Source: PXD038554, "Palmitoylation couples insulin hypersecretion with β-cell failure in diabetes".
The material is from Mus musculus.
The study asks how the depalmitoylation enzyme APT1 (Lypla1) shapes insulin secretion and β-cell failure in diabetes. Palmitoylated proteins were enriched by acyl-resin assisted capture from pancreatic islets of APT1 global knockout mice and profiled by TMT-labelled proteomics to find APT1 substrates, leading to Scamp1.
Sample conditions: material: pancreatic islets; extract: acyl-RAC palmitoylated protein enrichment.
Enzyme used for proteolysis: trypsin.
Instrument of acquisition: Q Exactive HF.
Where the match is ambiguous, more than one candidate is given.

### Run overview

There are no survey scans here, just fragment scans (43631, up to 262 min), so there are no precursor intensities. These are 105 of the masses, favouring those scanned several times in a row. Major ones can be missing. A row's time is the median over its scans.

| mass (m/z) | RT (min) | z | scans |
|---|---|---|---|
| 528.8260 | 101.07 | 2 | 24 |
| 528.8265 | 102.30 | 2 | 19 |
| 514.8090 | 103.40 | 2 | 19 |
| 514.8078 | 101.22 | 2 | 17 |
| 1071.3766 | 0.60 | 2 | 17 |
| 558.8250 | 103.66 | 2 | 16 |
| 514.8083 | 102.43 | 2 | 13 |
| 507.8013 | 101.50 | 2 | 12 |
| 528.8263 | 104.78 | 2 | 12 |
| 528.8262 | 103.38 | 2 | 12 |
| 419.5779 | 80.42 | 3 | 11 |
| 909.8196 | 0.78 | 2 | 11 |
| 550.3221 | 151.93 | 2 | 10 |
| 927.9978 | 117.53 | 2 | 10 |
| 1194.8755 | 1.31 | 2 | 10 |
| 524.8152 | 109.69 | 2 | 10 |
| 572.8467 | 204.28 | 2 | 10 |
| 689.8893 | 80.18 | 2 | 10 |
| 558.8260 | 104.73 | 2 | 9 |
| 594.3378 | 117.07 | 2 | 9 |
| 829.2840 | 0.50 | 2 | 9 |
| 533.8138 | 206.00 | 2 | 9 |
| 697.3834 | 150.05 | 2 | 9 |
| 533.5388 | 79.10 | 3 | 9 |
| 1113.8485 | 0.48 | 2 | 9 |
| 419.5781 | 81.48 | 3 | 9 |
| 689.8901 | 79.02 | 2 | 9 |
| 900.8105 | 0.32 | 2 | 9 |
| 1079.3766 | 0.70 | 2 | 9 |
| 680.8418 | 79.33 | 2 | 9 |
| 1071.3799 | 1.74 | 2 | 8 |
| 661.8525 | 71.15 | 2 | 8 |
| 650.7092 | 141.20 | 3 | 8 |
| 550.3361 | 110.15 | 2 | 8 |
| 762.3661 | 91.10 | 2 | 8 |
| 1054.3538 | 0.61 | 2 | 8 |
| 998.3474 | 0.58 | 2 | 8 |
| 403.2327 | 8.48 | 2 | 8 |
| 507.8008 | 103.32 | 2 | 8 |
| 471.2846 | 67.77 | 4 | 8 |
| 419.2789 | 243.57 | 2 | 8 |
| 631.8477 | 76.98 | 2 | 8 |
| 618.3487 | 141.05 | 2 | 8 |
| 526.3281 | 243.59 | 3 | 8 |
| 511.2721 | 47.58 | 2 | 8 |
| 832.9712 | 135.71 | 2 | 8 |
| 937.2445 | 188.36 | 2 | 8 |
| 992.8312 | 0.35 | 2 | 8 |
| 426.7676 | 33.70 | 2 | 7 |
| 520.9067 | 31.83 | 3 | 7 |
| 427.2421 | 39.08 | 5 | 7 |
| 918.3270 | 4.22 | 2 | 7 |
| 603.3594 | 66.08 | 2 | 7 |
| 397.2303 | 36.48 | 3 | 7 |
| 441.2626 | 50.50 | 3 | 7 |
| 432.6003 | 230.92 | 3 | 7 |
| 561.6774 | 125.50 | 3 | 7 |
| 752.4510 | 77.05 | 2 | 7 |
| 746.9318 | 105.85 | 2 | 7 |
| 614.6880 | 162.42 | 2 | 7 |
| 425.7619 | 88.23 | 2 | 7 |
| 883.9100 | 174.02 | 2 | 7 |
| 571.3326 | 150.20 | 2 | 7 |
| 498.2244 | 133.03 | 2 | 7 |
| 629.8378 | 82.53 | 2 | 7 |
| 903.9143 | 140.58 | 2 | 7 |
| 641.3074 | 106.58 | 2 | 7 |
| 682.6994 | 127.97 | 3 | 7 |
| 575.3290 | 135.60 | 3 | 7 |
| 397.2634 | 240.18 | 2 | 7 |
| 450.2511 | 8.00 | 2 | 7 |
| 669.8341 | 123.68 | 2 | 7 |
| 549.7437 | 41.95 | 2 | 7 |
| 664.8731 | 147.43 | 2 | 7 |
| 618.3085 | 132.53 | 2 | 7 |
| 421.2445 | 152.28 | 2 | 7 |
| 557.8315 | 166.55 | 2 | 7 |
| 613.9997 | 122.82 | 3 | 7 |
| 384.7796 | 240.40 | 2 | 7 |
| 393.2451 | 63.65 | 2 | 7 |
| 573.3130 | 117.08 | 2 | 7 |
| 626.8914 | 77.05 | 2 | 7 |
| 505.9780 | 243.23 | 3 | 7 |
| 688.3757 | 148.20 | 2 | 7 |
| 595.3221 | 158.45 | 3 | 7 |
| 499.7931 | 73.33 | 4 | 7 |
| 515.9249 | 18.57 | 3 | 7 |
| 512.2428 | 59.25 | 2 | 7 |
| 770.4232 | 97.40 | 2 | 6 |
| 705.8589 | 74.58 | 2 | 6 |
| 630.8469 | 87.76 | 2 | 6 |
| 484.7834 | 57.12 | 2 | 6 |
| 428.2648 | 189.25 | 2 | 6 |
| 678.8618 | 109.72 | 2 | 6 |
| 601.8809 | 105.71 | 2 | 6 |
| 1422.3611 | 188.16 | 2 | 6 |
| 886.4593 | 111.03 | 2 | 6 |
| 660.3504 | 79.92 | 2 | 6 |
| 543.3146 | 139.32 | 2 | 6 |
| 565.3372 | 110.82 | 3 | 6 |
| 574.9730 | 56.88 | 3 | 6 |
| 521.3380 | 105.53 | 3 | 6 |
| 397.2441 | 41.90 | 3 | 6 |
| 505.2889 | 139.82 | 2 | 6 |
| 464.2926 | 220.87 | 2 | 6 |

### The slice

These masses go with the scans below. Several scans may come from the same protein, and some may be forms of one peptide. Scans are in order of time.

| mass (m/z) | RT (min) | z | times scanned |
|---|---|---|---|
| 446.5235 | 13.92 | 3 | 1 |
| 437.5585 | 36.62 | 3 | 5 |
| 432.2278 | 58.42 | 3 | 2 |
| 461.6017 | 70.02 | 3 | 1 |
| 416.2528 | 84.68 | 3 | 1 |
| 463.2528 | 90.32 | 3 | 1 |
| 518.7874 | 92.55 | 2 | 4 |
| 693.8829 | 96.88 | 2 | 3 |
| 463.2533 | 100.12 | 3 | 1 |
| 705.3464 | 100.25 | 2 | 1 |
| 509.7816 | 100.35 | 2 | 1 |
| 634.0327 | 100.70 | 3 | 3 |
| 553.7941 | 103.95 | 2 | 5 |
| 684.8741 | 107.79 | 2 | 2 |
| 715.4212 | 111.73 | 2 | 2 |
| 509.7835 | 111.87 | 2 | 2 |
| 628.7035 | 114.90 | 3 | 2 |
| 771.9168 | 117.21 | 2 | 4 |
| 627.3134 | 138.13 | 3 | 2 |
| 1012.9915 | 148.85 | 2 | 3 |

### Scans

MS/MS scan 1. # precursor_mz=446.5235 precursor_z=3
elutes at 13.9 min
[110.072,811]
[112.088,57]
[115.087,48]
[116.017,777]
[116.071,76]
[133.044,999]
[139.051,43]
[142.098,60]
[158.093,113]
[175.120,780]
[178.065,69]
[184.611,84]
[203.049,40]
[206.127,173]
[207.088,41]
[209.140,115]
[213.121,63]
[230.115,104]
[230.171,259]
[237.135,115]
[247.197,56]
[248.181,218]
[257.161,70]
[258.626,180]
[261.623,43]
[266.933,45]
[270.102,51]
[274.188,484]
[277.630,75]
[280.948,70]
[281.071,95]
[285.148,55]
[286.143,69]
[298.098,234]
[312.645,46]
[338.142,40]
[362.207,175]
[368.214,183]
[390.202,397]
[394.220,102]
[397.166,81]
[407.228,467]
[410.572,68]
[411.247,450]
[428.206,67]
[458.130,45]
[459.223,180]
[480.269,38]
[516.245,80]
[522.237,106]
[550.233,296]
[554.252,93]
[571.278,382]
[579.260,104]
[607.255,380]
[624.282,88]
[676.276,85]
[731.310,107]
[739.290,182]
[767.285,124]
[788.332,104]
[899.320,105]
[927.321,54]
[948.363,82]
Peak identities:
ion	m/z
y(1) +R	175.120
y(2) +V	274.188
y(3) +H	411.247
y(3)^2+	206.127
y(4) +C[Carbamidomethyl]	571.278
y(4)^2+	286.143
y(5) +C[Carbamidomethyl]	731.310
y(6) +G	788.332
y(7) +C[Carbamidomethyl]	948.363
b(1) +[TMT6plex]-C[Carbamidomethyl]	390.202
b(2) +C[Carbamidomethyl]	550.233
b(3) +G	607.255
b(4) +C[Carbamidomethyl]	767.285
b(5) +C[Carbamidomethyl]	927.321
y(1)-17	158.093
y(2)-17	257.161
y(3)-17	394.220
y(4)-17	554.252
y(4)-17^2+	277.630
a(1)	362.207
a(2)	522.237
a(3)	579.260
a(4)	739.290
a(5)	899.320
int(HV-28)	209.140
int(HV)	237.135
int(C[Carbamidomethyl]H-28)	270.102
int(C[Carbamidomethyl]H)	298.098
int(C[Carbamidomethyl]HV)	397.166
int(C[Carbamidomethyl]C[Carbamidomethyl]H)	458.130
imm H	110.072
imm R-17	112.088
imm C(cam)	133.044
cleaved tag	230.171
Candidate: [TMT6plex]-C[Carbamidomethyl]C[Carbamidomethyl]GC[Carbamidomethyl]C[Carbamidomethyl]HVR
Estimated probability: 99%
Source protein: Lysosomal-associated transmembrane protein 4A (Laptm4a, Q8BG66)

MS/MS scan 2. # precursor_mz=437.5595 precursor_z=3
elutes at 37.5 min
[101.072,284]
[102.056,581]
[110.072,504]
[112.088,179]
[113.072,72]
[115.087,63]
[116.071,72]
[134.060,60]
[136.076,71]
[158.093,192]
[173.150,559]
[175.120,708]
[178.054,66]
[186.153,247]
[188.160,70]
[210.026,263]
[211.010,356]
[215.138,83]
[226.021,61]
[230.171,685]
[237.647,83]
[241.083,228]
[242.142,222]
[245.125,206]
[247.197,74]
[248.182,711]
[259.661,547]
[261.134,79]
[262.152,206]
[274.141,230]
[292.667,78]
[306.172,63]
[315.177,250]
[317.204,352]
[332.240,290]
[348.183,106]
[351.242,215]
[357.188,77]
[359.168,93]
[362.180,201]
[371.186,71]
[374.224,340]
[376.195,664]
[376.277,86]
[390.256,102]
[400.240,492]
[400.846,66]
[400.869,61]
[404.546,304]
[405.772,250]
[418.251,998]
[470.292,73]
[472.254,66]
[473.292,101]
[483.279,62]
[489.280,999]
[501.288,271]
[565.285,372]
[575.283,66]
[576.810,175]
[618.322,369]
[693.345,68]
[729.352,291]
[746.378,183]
Peak identities:
ion	m/z
y(1) +R	175.120
y(2) +S	262.152
y(3) +N	376.195
y(4) +L	489.280
y(5) +E	618.322
y(6) +Q	746.378
b(1) +[TMT6plex]-S	317.204
b(2) +T	418.251
b(3) +M[Oxidation]	565.285
b(4) +Q	693.345
y(1)-17	158.093
y(2)-17	245.125
y(3)-17	359.168
y(4)-17	472.254
y(6)-17	729.352
b(2)-18	400.240
b(3)-64	501.288
a(2)	390.256
imm Q	101.072
imm E	102.056
imm R-17	112.088
cleaved tag	230.171
Candidate: [TMT6plex]-STM[Oxidation]QELNSR
Estimated probability: 99%

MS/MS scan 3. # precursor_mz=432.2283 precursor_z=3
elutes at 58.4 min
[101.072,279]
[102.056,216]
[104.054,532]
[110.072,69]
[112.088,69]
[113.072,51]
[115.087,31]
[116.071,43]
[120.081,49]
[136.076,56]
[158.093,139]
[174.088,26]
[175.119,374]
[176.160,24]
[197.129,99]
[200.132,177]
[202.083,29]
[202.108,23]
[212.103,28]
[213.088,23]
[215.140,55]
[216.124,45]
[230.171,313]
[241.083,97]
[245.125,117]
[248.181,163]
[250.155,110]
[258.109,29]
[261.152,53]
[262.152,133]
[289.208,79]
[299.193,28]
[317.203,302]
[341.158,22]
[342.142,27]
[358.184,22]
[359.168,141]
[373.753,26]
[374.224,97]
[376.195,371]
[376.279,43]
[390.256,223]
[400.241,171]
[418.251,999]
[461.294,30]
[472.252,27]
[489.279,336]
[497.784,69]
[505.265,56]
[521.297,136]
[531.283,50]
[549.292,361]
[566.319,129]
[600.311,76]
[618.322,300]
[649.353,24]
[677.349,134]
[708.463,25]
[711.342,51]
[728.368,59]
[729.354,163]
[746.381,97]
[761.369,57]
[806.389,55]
Compared with scan 2, this peptide measures about 15.99 Da lighter. Recurring here: scan 2's b(1), b(2), y(1), y(2), y(3), y(4), y(5) and y(6). Moved by the same mass: scan 2's b(3) to 549.292, b(4) to 677.349.
Peak identities:
ion	m/z
y(1) +R	175.119
y(2) +S	262.152
y(3) +N	376.195
y(4) +L	489.279
y(5) +E	618.322
y(6) +Q	746.381
b(1) +[TMT6plex]-S	317.203
b(2) +T	418.251
b(3) +M	549.292
b(4) +Q	677.349
b(5) +E	806.389
y(1)-17	158.093
y(2)-17	245.125
y(3)-18	358.184
y(3)-17	359.168
y(4)-17	472.252
y(5)-18	600.311
y(6)-18	728.368
y(6)-17	729.354
b(2)-18	400.241
b(3)-18	531.283
a(1)	289.208
a(2)	390.256
a(3)	521.297
a(4)	649.353
int(NS-28)	174.088
int(NS)	202.083
int(QE)	258.109
imm Q	101.072
imm E	102.056
imm M	104.054
imm R-17	112.088
cleaved tag	230.171
Candidate: [TMT6plex]-STMQELNSR
Estimated probability: 99%

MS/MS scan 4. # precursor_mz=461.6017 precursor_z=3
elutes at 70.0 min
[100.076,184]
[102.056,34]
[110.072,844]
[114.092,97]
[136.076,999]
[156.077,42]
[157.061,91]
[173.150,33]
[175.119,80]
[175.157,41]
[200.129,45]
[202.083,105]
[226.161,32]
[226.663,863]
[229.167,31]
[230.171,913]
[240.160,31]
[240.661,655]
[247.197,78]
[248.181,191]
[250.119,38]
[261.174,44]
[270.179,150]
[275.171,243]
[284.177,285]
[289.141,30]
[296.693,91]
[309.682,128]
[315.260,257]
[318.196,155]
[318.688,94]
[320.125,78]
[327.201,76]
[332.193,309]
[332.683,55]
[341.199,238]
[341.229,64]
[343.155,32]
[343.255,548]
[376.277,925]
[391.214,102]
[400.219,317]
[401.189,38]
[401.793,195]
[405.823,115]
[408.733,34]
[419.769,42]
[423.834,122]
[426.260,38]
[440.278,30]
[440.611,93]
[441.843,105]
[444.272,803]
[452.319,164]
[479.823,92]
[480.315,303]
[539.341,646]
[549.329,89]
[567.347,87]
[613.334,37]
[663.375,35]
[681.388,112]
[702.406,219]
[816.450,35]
Peak identities:
ion	m/z
y(1) +K[TMT6plex]	376.277
y(2) +Y	539.341
y(3) +Y	702.406
y(4) +N	816.450
b(1) +[TMT6plex]-L	343.255
b(2) +H	480.315
b(2)^2+	240.661
b(3) +S	567.347
b(3)^2+	284.177
b(4) +N	681.388
b(4)^2+	341.199
b(3)-18^2+	275.171
b(4)-18	663.375
b(4)-18^2+	332.193
b(4)-17^2+	332.683
a(1)	315.260
a(2)	452.319
int(SN)	202.083
imm H	110.072
imm Y	136.076
cleaved tag	230.171
Candidate: [TMT6plex]-LHSNYYK[TMT6plex]
Estimated probability: 99%
Source protein: Ubiquinol-cytochrome c reductase complex assembly factor 2 (Uqcc2, Q9CQY6)

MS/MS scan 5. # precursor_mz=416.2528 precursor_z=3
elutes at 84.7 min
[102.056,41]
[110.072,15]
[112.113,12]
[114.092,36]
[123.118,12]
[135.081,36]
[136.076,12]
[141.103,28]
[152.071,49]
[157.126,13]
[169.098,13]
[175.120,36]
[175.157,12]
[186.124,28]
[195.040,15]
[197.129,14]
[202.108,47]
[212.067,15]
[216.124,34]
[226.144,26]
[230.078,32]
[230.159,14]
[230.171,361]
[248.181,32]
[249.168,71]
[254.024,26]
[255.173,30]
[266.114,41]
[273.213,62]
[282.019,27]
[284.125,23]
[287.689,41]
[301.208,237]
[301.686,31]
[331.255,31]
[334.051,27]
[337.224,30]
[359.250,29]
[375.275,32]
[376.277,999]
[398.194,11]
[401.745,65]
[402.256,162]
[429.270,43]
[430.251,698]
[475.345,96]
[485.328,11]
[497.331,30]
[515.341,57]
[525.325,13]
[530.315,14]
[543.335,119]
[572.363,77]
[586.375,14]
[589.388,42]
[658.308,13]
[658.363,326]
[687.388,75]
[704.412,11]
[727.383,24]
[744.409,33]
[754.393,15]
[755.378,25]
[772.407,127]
Peak identities:
ion	m/z
y(1) +K[TMT6plex]	376.277
y(2) +V	475.345
y(3) +N	589.388
y(4) +D	704.412
b(1) +[TMT6plex]-A	301.208
b(2) +E	430.251
b(3) +I	543.335
b(4) +D	658.363
b(5) +N	772.407
y(1)-17	359.250
y(3)-17	572.363
y(4)-17	687.388
b(3)-18	525.325
b(5)-18	754.393
b(5)-17	755.378
a(1)	273.213
a(2)	402.256
a(3)	515.341
a(5)	744.409
int(DN)	230.078
imm E	102.056
cleaved tag	230.171
Candidate: [TMT6plex]-AEIDNVK[TMT6plex]
Estimated probability: 99%

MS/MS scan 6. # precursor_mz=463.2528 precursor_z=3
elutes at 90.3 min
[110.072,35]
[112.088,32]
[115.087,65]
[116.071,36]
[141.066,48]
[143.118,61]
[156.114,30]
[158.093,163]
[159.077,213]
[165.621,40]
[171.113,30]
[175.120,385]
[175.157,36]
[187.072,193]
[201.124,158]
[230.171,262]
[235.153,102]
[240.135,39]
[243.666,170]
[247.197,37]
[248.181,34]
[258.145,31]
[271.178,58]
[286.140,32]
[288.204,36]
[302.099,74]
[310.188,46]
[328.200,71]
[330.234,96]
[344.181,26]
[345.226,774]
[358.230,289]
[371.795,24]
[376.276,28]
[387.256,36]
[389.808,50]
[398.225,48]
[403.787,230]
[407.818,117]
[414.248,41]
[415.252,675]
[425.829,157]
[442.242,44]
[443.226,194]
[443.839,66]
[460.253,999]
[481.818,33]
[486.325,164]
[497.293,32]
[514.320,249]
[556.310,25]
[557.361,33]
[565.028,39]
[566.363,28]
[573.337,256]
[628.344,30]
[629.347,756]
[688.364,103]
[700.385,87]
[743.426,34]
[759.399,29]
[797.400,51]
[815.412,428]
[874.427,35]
Peak identities:
ion	m/z
y(1) +R	175.120
y(2) +L	288.204
y(3) +G	345.226
y(4) +N[Deamidated]	460.253
y(5) +I	573.337
y(6) +D	688.364
y(7) +A	759.399
y(8) +D	874.427
b(1) +[TMT6plex]-Q	358.230
b(2) +G	415.252
b(3) +V	514.320
b(4) +D	629.347
b(5) +A	700.385
b(6) +D	815.412
y(1)-17	158.093
y(2)-17	271.178
y(3)-17	328.200
y(4)-18	442.242
y(4)-17	443.226
y(5)-17	556.310
b(2)-17	398.225
b(3)-17	497.293
b(6)-18	797.400
a(1)	330.234
a(2)	387.256
a(3)	486.325
int(GL-28)	143.118
int(DA-28)	159.077
int(GL)	171.113
int(DA)	187.072
int(VDA)	286.140
int(DAD)	302.099
imm R-17	112.088
cleaved tag	230.171
Candidate: [TMT6plex]-QGVDADIN[Deamidated]GLR
Estimated probability: 99%

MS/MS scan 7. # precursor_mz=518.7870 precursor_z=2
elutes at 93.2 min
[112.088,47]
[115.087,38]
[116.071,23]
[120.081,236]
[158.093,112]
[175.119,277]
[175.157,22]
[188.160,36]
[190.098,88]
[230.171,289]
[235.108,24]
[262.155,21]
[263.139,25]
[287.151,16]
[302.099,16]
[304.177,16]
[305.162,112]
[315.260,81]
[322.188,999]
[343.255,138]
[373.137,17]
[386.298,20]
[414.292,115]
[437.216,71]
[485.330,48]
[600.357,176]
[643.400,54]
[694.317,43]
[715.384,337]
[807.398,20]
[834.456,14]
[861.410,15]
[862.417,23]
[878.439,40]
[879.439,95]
Peak identities:
ion	m/z
y(1) +R	175.119
y(2) +F	322.188
y(3) +D	437.216
y(6) +AAD	694.317
b(1) +[TMT6plex]-L	343.255
b(2) +A	414.292
b(3) +A	485.330
b(4) +D	600.357
b(5) +D	715.384
y(1)-17	158.093
y(2)-18	304.177
y(2)-17	305.162
a(1)	315.260
a(2)	386.298
int(ADD)	302.099
int(AADD)	373.137
imm R-17	112.088
imm F	120.081
cleaved tag	230.171
Candidate: [TMT6plex]-LAADDFR
Estimated probability: 99%

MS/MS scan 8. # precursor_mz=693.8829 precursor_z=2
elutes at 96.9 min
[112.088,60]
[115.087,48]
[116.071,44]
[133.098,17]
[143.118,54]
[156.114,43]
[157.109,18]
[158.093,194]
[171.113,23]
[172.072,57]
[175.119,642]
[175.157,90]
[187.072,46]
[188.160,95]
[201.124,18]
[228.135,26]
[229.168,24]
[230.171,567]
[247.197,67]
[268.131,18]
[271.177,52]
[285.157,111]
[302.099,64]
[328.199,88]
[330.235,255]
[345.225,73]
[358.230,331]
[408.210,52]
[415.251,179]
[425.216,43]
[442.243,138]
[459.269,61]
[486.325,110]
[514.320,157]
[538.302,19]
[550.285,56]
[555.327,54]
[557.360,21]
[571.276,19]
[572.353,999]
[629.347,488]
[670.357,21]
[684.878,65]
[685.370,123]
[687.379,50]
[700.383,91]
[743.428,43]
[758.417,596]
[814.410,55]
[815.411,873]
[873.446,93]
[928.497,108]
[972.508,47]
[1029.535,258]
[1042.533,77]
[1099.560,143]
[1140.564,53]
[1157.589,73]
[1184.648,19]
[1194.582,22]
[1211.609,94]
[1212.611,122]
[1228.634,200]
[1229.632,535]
Relative to scan 6, this peptide measures about 0.99 Da lighter. The peaks in common include scan 6's b(1), b(2), b(3), b(4), b(5), b(6), y(1) and y(3). Moved by the same mass: scan 6's y(4) to 459.269, y(5) to 572.353, y(6) to 687.379, y(7) to 758.417, y(8) to 873.446.
Peak identities:
ion	m/z
y(1) +R	175.119
y(3) +GL	345.225
y(4) +N	459.269
y(5) +I	572.353
y(6) +D	687.379
y(7) +A	758.417
y(8) +D	873.446
y(9) +V	972.508
y(10) +G	1029.535
b(1) +[TMT6plex]-Q	358.230
b(2) +G	415.251
b(3) +V	514.320
b(4) +D	629.347
b(5) +A	700.383
b(6) +D	815.411
b(7) +I	928.497
b(8) +N	1042.533
b(9) +G	1099.560
y(1)-18	157.109
y(1)-17	158.093
y(2)-17	271.177
y(3)-17	328.199
y(4)-17	442.243
y(5)-17	555.327
y(6)-17	670.357
a(1)	330.235
a(3)	486.325
p-18^2+	684.878
p-17^2+	685.370
int(GL-28)	143.118
int(GL)	171.113
int(NG)	172.072
int(DA)	187.072
int(IN)	228.135
int(ING)	285.157
int(DAD)	302.099
imm R-17	112.088
cleaved tag	230.171
Candidate: [TMT6plex]-QGVDADINGLR
Estimated probability: 99%

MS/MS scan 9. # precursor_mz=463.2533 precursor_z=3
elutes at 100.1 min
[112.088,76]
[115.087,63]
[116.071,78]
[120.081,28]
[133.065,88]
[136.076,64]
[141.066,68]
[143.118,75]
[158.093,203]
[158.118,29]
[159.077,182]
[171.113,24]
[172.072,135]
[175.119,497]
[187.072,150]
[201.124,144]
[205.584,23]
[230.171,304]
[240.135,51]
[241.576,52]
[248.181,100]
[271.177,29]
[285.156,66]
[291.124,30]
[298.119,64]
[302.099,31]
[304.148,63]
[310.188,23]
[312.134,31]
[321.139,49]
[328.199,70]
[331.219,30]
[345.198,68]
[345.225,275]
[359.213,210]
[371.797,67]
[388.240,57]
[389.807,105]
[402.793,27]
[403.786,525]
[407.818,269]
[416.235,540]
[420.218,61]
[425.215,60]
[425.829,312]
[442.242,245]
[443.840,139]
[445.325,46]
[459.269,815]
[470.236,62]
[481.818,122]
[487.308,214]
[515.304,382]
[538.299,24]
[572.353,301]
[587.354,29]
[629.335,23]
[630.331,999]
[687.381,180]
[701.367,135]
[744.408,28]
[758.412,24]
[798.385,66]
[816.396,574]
Against scan 8, the neutral mass is about 0.99 Da heavier. Recurring here: that scan's y(1), y(3), y(4), y(5), y(6) and y(7). Moved by the same mass: that scan's b(1) to 359.213, b(2) to 416.235, b(3) to 515.304, b(4) to 630.331, b(5) to 701.367.
Peak identities:
ion	m/z
y(1) +R	175.119
y(3) +GL	345.225
y(4) +N	459.269
y(5) +I	572.353
y(6) +D	687.381
y(7) +A	758.412
b(1) +[TMT6plex]-Q[Deamidated]	359.213
b(2) +G	416.235
b(3) +V	515.304
b(4) +D	630.331
b(5) +A	701.367
b(6) +D	816.396
y(1)-17	158.093
y(2)-17	271.177
y(3)-17	328.199
y(4)-17	442.242
b(6)-18	798.385
a(1)	331.219
a(2)	388.240
a(3)	487.308
int(GL-28)	143.118
int(DA-28)	159.077
int(GL)	171.113
int(NG)	172.072
int(DA)	187.072
int(ING)	285.156
int(DAD)	302.099
imm R-17	112.088
cleaved tag	230.171
Candidate: [TMT6plex]-Q[Deamidated]GVDADINGLR
Estimated probability: 99%

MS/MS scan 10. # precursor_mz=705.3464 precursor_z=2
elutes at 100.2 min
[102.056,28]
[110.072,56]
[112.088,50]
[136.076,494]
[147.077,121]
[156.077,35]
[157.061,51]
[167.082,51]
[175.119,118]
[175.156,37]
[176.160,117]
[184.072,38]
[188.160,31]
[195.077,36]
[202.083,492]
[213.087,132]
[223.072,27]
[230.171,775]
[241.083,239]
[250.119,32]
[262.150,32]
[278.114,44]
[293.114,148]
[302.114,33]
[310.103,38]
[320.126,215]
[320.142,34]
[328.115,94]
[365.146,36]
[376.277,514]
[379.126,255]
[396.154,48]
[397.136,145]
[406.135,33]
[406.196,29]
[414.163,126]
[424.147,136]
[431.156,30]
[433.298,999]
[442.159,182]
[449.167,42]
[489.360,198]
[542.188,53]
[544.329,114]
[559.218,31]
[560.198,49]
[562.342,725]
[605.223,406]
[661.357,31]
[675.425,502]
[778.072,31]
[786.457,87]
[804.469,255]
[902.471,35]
Peak identities: none
Candidate: no confident match

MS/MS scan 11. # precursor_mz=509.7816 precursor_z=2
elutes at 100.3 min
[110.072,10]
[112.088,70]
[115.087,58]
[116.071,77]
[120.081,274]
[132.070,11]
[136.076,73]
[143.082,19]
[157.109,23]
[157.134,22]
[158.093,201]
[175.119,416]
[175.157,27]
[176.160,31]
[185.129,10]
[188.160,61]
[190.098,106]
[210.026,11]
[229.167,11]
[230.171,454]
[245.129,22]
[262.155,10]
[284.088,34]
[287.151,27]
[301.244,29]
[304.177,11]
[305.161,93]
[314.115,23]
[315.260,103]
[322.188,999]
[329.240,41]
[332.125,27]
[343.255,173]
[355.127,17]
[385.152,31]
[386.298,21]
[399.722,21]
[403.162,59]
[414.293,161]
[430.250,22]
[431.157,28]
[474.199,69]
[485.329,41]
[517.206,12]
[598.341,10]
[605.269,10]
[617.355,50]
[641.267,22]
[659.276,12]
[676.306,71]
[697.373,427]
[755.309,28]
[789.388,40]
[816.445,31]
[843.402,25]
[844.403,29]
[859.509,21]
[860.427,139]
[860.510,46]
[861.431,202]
Peak identities:
ion	m/z
y(1) +R	175.119
y(2) +F	322.188
y(5) +AD[Dehydrated]D	605.269
y(6) +A	676.306
b(1) +[TMT6plex]-L	343.255
b(2) +A	414.293
b(3) +A	485.329
b(5) +D[Dehydrated]D	697.373
y(1)-18	157.109
y(1)-17	158.093
y(2)-18	304.177
y(2)-17	305.161
y(4)-17	517.206
y(6)-17	659.276
a(1)	315.260
a(2)	386.298
int(AA-28)	115.087
int(AA)	143.082
int(AD[Dehydrated]D)	284.088
int(AAD[Dehydrated]D)	355.127
int(AD[Dehydrated]DF)	431.157
imm R-17	112.088
imm F	120.081
cleaved tag	230.171
Candidate: [TMT6plex]-LAAD[Dehydrated]DFR
Estimated probability: 45%
Close rivals: [TMT6plex]-LAADD[Dehydrated]FR [45%]
The fragments leave the site open.

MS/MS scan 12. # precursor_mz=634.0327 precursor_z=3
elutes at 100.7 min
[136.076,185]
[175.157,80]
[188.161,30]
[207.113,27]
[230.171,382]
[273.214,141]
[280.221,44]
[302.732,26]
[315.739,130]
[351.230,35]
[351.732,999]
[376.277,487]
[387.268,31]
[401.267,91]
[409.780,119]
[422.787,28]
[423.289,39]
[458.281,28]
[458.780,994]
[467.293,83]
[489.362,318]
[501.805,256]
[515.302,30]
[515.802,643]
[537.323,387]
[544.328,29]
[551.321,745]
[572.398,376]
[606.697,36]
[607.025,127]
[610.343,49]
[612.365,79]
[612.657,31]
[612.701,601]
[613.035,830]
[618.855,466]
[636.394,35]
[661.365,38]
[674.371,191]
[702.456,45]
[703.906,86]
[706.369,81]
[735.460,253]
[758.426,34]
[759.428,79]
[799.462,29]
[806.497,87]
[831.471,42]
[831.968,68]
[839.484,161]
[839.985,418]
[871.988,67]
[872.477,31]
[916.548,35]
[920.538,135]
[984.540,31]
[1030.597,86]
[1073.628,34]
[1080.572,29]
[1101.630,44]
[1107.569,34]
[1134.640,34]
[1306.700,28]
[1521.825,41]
Peak identities:
ion	m/z
y(1) +K[TMT6plex]	376.277
y(2) +I	489.362
y(3) +M[Oxidation]	636.394
y(4) +Y	799.462
y(6) +NA	984.540
b(2) +[TMT6plex]-K[TMT6plex]D	702.456
b(2)^2+	351.732
b(3)^2+ +V	401.267
b(4) +D	916.548
b(4)^2+	458.780
b(5) +N	1030.597
b(5)^2+	515.802
b(6) +A	1101.630
b(6)^2+	551.321
b(8)^2+ +YM[Oxidation]	706.369
y(3)-64	572.398
y(4)-64	735.460
y(5)-64	806.497
y(6)-64	920.538
y(8)-64	1134.640
p-64^3+	612.701
imm Y	136.076
cleaved tag	230.171
p-64^3+ 13C	613.035
Candidate: [TMT6plex]-K[TMT6plex]DVDNAYM[Oxidation]IK[TMT6plex]
Estimated probability: 99%

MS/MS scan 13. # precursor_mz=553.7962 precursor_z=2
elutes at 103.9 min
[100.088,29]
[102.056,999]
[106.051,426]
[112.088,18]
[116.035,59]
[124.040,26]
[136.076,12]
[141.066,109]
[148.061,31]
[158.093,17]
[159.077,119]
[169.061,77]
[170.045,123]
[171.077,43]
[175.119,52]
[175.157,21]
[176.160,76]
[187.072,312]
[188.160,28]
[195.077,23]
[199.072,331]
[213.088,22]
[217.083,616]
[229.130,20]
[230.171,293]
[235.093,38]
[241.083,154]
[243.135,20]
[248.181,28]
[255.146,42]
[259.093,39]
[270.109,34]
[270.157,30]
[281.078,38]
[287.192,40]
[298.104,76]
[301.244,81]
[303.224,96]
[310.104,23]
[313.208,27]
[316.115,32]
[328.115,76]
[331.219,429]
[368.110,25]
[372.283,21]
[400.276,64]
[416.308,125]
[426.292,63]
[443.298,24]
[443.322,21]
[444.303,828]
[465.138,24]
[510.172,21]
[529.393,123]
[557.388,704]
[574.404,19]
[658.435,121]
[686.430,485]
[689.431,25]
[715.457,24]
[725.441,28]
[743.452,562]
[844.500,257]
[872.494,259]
Peak identities:
ion	m/z
y(1) +S	106.051
y(2) +E	235.093
b(1) +[TMT6plex]-T	331.219
b(2) +L	444.303
b(3) +L	557.388
b(4) +E	686.430
b(5) +G	743.452
b(6) +E	872.494
y(2)-18	217.083
b(2)-18	426.292
b(5)-18	725.441
a(1)	303.224
a(2)	416.308
a(3)	529.393
a(4)	658.435
a(5)	715.457
a(6)	844.500
int(EG-28)	159.077
int(EG-18)	169.061
int(EG)	187.072
int(EE-18)	241.083
int(LE)	243.135
int(EE)	259.093
int(EGE-18)	298.104
int(EGE)	316.115
imm E	102.056
cleaved tag	230.171
Candidate: [TMT6plex]-TLLEGEES
Estimated probability: 99%

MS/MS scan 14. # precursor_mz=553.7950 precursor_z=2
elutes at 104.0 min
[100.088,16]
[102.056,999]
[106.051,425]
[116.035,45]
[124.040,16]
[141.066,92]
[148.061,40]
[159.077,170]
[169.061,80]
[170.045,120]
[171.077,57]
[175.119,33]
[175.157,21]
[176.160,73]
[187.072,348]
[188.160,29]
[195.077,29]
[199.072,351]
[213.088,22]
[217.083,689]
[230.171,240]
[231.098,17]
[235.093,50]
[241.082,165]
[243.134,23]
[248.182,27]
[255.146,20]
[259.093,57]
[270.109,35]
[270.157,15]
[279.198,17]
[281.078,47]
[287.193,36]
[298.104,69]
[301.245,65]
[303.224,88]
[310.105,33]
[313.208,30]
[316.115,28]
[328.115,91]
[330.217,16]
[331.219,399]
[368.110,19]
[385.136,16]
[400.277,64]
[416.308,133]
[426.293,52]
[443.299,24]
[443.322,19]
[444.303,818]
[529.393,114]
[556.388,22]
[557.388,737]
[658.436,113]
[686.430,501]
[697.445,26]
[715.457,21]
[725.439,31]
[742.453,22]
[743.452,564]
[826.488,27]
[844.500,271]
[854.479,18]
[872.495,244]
The same precursor as scan 13 and at about the same time. Recurring here: scan 13's b(1), b(2), b(3), b(4), b(5), b(6), y(1) and y(2).
Peak identities:
ion	m/z
y(1) +S	106.051
y(2) +E	235.093
b(1) +[TMT6plex]-T	331.219
b(2) +L	444.303
b(3) +L	557.388
b(4) +E	686.430
b(5) +G	743.452
b(6) +E	872.495
y(2)-18	217.083
b(2)-18	426.293
b(5)-18	725.439
b(6)-18	854.479
a(1)	303.224
a(2)	416.308
a(3)	529.393
a(4)	658.436
a(5)	715.457
a(6)	844.500
int(EG-28)	159.077
int(EG-18)	169.061
int(EG)	187.072
int(EE-28)	231.098
int(EE-18)	241.082
int(LE)	243.134
int(EE)	259.093
int(EGE-18)	298.104
int(EGE)	316.115
imm E	102.056
cleaved tag	230.171
Candidate: [TMT6plex]-TLLEGEES
Estimated probability: 99%

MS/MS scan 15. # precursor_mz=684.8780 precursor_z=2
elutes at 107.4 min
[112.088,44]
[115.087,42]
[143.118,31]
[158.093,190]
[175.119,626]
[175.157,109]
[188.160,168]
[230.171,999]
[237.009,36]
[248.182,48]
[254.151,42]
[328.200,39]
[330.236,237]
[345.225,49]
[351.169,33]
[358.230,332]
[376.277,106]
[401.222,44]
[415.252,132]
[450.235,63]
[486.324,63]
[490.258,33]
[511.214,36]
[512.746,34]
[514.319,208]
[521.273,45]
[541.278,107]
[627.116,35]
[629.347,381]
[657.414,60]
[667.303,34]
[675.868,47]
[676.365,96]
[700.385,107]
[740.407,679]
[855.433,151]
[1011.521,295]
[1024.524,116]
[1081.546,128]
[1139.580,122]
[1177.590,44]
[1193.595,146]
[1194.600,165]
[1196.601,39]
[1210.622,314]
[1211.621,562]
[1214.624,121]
Against scan 8, this peptide measures about 18.01 Da lighter. Recurring here: scan 8's b(1), b(2), b(3), b(4), b(5), y(1) and y(3). Moved by the same mass: that scan's b(8) to 1024.524, b(9) to 1081.546, y(7) to 740.407, y(8) to 855.433, y(10) to 1011.521.
Peak identities:
ion	m/z
y(1) +R	175.119
y(3) +GL	345.225
y(7)	740.407
y(8) +D	855.433
y(10) +GV	1011.521
b(1) +[TMT6plex]-Q	358.230
b(2) +G	415.252
b(3) +V	514.319
b(4) +D	629.347
b(5) +A	700.385
b(8) +D[Dehydrated]IN	1024.524
b(9) +G	1081.546
y(1)-17	158.093
y(3)-17	328.200
a(1)	330.236
a(3)	486.324
p-18^2+	675.868
p-17^2+	676.365
imm R-17	112.088
cleaved tag	230.171
Candidate: [TMT6plex]-QGVDAD[Dehydrated]INGLR
Estimated probability: 85%

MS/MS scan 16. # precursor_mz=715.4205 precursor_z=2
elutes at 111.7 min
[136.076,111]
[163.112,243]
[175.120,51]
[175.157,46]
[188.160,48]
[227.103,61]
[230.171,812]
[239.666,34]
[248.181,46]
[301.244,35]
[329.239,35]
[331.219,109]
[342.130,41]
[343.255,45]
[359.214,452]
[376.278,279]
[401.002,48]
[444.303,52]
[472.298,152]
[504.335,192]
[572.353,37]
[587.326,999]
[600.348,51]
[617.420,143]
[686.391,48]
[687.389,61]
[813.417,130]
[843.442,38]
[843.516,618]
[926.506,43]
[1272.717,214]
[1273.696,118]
Peak identities:
ion	m/z
y(1) +K[TMT6plex]	376.278
y(2) +Q	504.335
y(3) +I	617.420
y(5) +PE	843.516
b(1) +[TMT6plex]-E	359.214
b(2) +L	472.298
b(3) +D	587.326
b(5) +PE	813.417
b(6) +I	926.506
a(1)	331.219
a(2)	444.303
int(PE)	227.103
int(DPE)	342.130
cleaved tag	230.171
Candidate: [TMT6plex]-ELDPEIQK[TMT6plex]
Estimated probability: 50%
Close rivals: [TMT6plex]-EIDPEIQK[TMT6plex] [50%]
These differ only by I and L, which have the same mass.

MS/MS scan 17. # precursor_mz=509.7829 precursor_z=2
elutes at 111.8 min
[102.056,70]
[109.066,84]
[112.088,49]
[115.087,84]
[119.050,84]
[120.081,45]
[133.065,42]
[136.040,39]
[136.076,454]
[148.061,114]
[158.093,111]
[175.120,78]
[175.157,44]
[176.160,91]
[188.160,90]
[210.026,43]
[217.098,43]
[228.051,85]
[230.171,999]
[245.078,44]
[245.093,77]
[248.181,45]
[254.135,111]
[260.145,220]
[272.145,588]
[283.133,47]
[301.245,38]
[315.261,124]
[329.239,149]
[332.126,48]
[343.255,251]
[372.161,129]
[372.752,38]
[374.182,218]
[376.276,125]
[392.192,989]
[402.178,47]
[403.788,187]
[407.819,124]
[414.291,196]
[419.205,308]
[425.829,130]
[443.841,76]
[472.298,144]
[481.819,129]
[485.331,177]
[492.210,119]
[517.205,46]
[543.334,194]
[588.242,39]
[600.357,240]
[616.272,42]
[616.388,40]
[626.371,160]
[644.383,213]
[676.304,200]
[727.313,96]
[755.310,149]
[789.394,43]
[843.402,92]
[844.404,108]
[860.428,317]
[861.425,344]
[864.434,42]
Against scan 7, the neutral mass is about 18.01 Da lighter. Shared peaks include that scan's b(1), b(2), b(3), b(4) and y(1). Moved by the same mass: that scan's y(3) to 419.205, y(6) to 676.304.
Peak identities:
ion	m/z
y(1) +R	175.120
y(3) +D[Dehydrated]F	419.205
y(6) +AAD	676.304
b(1) +[TMT6plex]-L	343.255
b(2) +A	414.291
b(3) +A	485.331
b(4) +D	600.357
y(1)-17	158.093
y(3)-17	402.178
y(4)-17	517.205
y(5)-17	588.242
a(1)	315.261
imm R-17	112.088
imm F	120.081
cleaved tag	230.171
Candidate: [TMT6plex]-LAADD[Dehydrated]FR
Estimated probability: 90%

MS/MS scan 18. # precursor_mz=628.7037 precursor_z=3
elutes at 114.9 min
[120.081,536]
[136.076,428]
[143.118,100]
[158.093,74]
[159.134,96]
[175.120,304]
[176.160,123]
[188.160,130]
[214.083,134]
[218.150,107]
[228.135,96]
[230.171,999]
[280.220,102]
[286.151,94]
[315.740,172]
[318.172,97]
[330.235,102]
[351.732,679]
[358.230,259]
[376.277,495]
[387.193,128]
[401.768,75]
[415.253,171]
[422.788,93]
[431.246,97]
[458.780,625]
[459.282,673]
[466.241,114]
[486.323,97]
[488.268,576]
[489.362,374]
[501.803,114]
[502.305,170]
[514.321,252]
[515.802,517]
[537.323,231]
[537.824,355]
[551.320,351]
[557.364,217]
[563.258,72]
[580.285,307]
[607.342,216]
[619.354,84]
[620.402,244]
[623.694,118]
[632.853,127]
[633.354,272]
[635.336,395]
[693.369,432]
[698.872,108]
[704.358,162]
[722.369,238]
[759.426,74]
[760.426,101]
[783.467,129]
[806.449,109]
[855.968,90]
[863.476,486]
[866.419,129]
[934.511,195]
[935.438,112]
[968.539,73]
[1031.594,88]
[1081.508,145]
Against scan 12, the neutral mass is about 15.99 Da lighter. The peaks in common include scan 12's b(2)^2+, b(4)^2+, b(5)^2+, b(6)^2+, y(1) and y(2). Moved by the same mass: scan 12's y(3) to 620.402, y(4) to 783.467, y(6) to 968.539.
Peak identities:
ion	m/z
y(1) +K[TMT6plex]	376.277
y(2) +I	489.362
y(3) +M	620.402
y(4) +Y	783.467
y(6) +NA	968.539
b(2)^2+ +[TMT6plex]-K[TMT6plex]D	351.732
b(4)^2+ +VD	458.780
b(5)^2+ +N	515.802
b(6)^2+ +A	551.320
b(7)^2+ +Y	632.853
imm Y	136.076
cleaved tag	230.171
b(4)^2+ 13C	459.282
Candidate: [TMT6plex]-K[TMT6plex]DVDNAYMIK[TMT6plex]
Estimated probability: 99%

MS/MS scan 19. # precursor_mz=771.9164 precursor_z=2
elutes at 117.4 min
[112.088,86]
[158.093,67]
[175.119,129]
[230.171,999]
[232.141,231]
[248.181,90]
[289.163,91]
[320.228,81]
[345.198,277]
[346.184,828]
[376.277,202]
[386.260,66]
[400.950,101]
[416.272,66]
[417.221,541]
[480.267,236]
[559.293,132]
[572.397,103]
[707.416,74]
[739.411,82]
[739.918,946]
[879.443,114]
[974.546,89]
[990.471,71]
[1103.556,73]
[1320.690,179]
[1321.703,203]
Peak identities: none
Candidate: no peptide assigned

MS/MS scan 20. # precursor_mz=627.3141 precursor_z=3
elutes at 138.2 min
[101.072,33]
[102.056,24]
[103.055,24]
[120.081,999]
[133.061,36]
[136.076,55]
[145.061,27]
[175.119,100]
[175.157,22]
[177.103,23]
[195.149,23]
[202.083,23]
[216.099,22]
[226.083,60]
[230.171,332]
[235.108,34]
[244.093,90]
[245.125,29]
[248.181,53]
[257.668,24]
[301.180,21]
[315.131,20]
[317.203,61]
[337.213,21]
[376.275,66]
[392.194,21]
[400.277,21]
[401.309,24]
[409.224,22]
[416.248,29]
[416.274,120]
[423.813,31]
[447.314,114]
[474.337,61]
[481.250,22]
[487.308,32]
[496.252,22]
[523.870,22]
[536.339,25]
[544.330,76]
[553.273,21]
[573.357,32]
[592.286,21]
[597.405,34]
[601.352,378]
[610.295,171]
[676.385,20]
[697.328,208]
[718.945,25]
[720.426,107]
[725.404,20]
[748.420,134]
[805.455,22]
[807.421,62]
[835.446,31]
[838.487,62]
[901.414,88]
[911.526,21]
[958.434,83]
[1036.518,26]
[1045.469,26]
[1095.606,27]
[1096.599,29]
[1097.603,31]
Peak identities:
ion	m/z
y(1) +R	175.119
y(3) +FS	409.224
y(4) +S	496.252
y(5) +G	553.273
y(6) +G	610.295
y(7) +S	697.328
y(9) +GF	901.414
y(10) +G	958.434
y(11) +S	1045.469
b(1) +[TMT6plex]-S	317.203
b(3) +LG	487.308
b(4) +G	544.330
b(5) +G	601.352
b(6) +F	748.420
b(7) +S	835.446
b(10) +SGG	1036.518
y(2)-17	245.125
y(3)-17	392.194
y(6)-18	592.286
a(5)	573.357
a(6)	720.426
int(SG)	145.061
int(SGG)	202.083
int(FS)	235.108
imm F	120.081
cleaved tag	230.171
Candidate: [TMT6plex]-SLGGGFSSGGFSGGSFSR
Estimated probability: 99%

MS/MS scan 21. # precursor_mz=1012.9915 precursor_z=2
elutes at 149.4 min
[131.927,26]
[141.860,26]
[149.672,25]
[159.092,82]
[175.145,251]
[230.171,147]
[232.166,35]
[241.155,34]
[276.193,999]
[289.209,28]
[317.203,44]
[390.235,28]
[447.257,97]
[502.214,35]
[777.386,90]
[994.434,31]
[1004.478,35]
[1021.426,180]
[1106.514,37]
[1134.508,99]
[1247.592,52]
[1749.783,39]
Peak identities: none
Candidate: unassigned

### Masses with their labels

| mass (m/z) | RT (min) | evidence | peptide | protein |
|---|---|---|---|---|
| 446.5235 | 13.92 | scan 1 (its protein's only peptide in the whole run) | [TMT6plex]-C[Carbamidomethyl]C[Carbamidomethyl]GC[Carbamidomethyl]C[Carbamidomethyl]HVR | Laptm4a (rests on one peptide) |
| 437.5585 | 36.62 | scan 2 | [TMT6plex]-STM[Oxidation]QELNSR | - |
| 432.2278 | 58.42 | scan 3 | [TMT6plex]-STMQELNSR | - |
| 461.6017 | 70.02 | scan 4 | [TMT6plex]-LHSNYYK[TMT6plex] | Uqcc2 |
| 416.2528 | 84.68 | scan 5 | [TMT6plex]-AEIDNVK[TMT6plex] | - |
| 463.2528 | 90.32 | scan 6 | [TMT6plex]-QGVDADIN[Deamidated]GLR | - |
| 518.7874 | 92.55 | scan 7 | [TMT6plex]-LAADDFR | - |
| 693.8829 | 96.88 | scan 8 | [TMT6plex]-QGVDADINGLR | - |
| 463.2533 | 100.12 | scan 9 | [TMT6plex]-Q[Deamidated]GVDADINGLR | - |
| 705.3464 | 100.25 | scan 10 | unknown | - |
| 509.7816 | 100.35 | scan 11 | [TMT6plex]-LAAD[Dehydrated]DFR (site uncertain) | - |
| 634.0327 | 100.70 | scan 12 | [TMT6plex]-K[TMT6plex]DVDNAYM[Oxidation]IK[TMT6plex] | - |
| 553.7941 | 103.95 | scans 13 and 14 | [TMT6plex]-TLLEGEES | - |
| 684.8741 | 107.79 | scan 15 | [TMT6plex]-QGVDAD[Dehydrated]INGLR | - |
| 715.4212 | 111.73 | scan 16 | [TMT6plex]-ELDPEIQK[TMT6plex] (I or L uncertain) | - |
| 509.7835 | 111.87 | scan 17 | [TMT6plex]-LAADD[Dehydrated]FR | - |
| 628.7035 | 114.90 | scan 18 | [TMT6plex]-K[TMT6plex]DVDNAYMIK[TMT6plex] | - |
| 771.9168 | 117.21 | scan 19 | unknown | - |
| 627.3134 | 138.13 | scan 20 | [TMT6plex]-SLGGGFSSGGFSGGSFSR | - |
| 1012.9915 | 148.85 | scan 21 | unknown | - |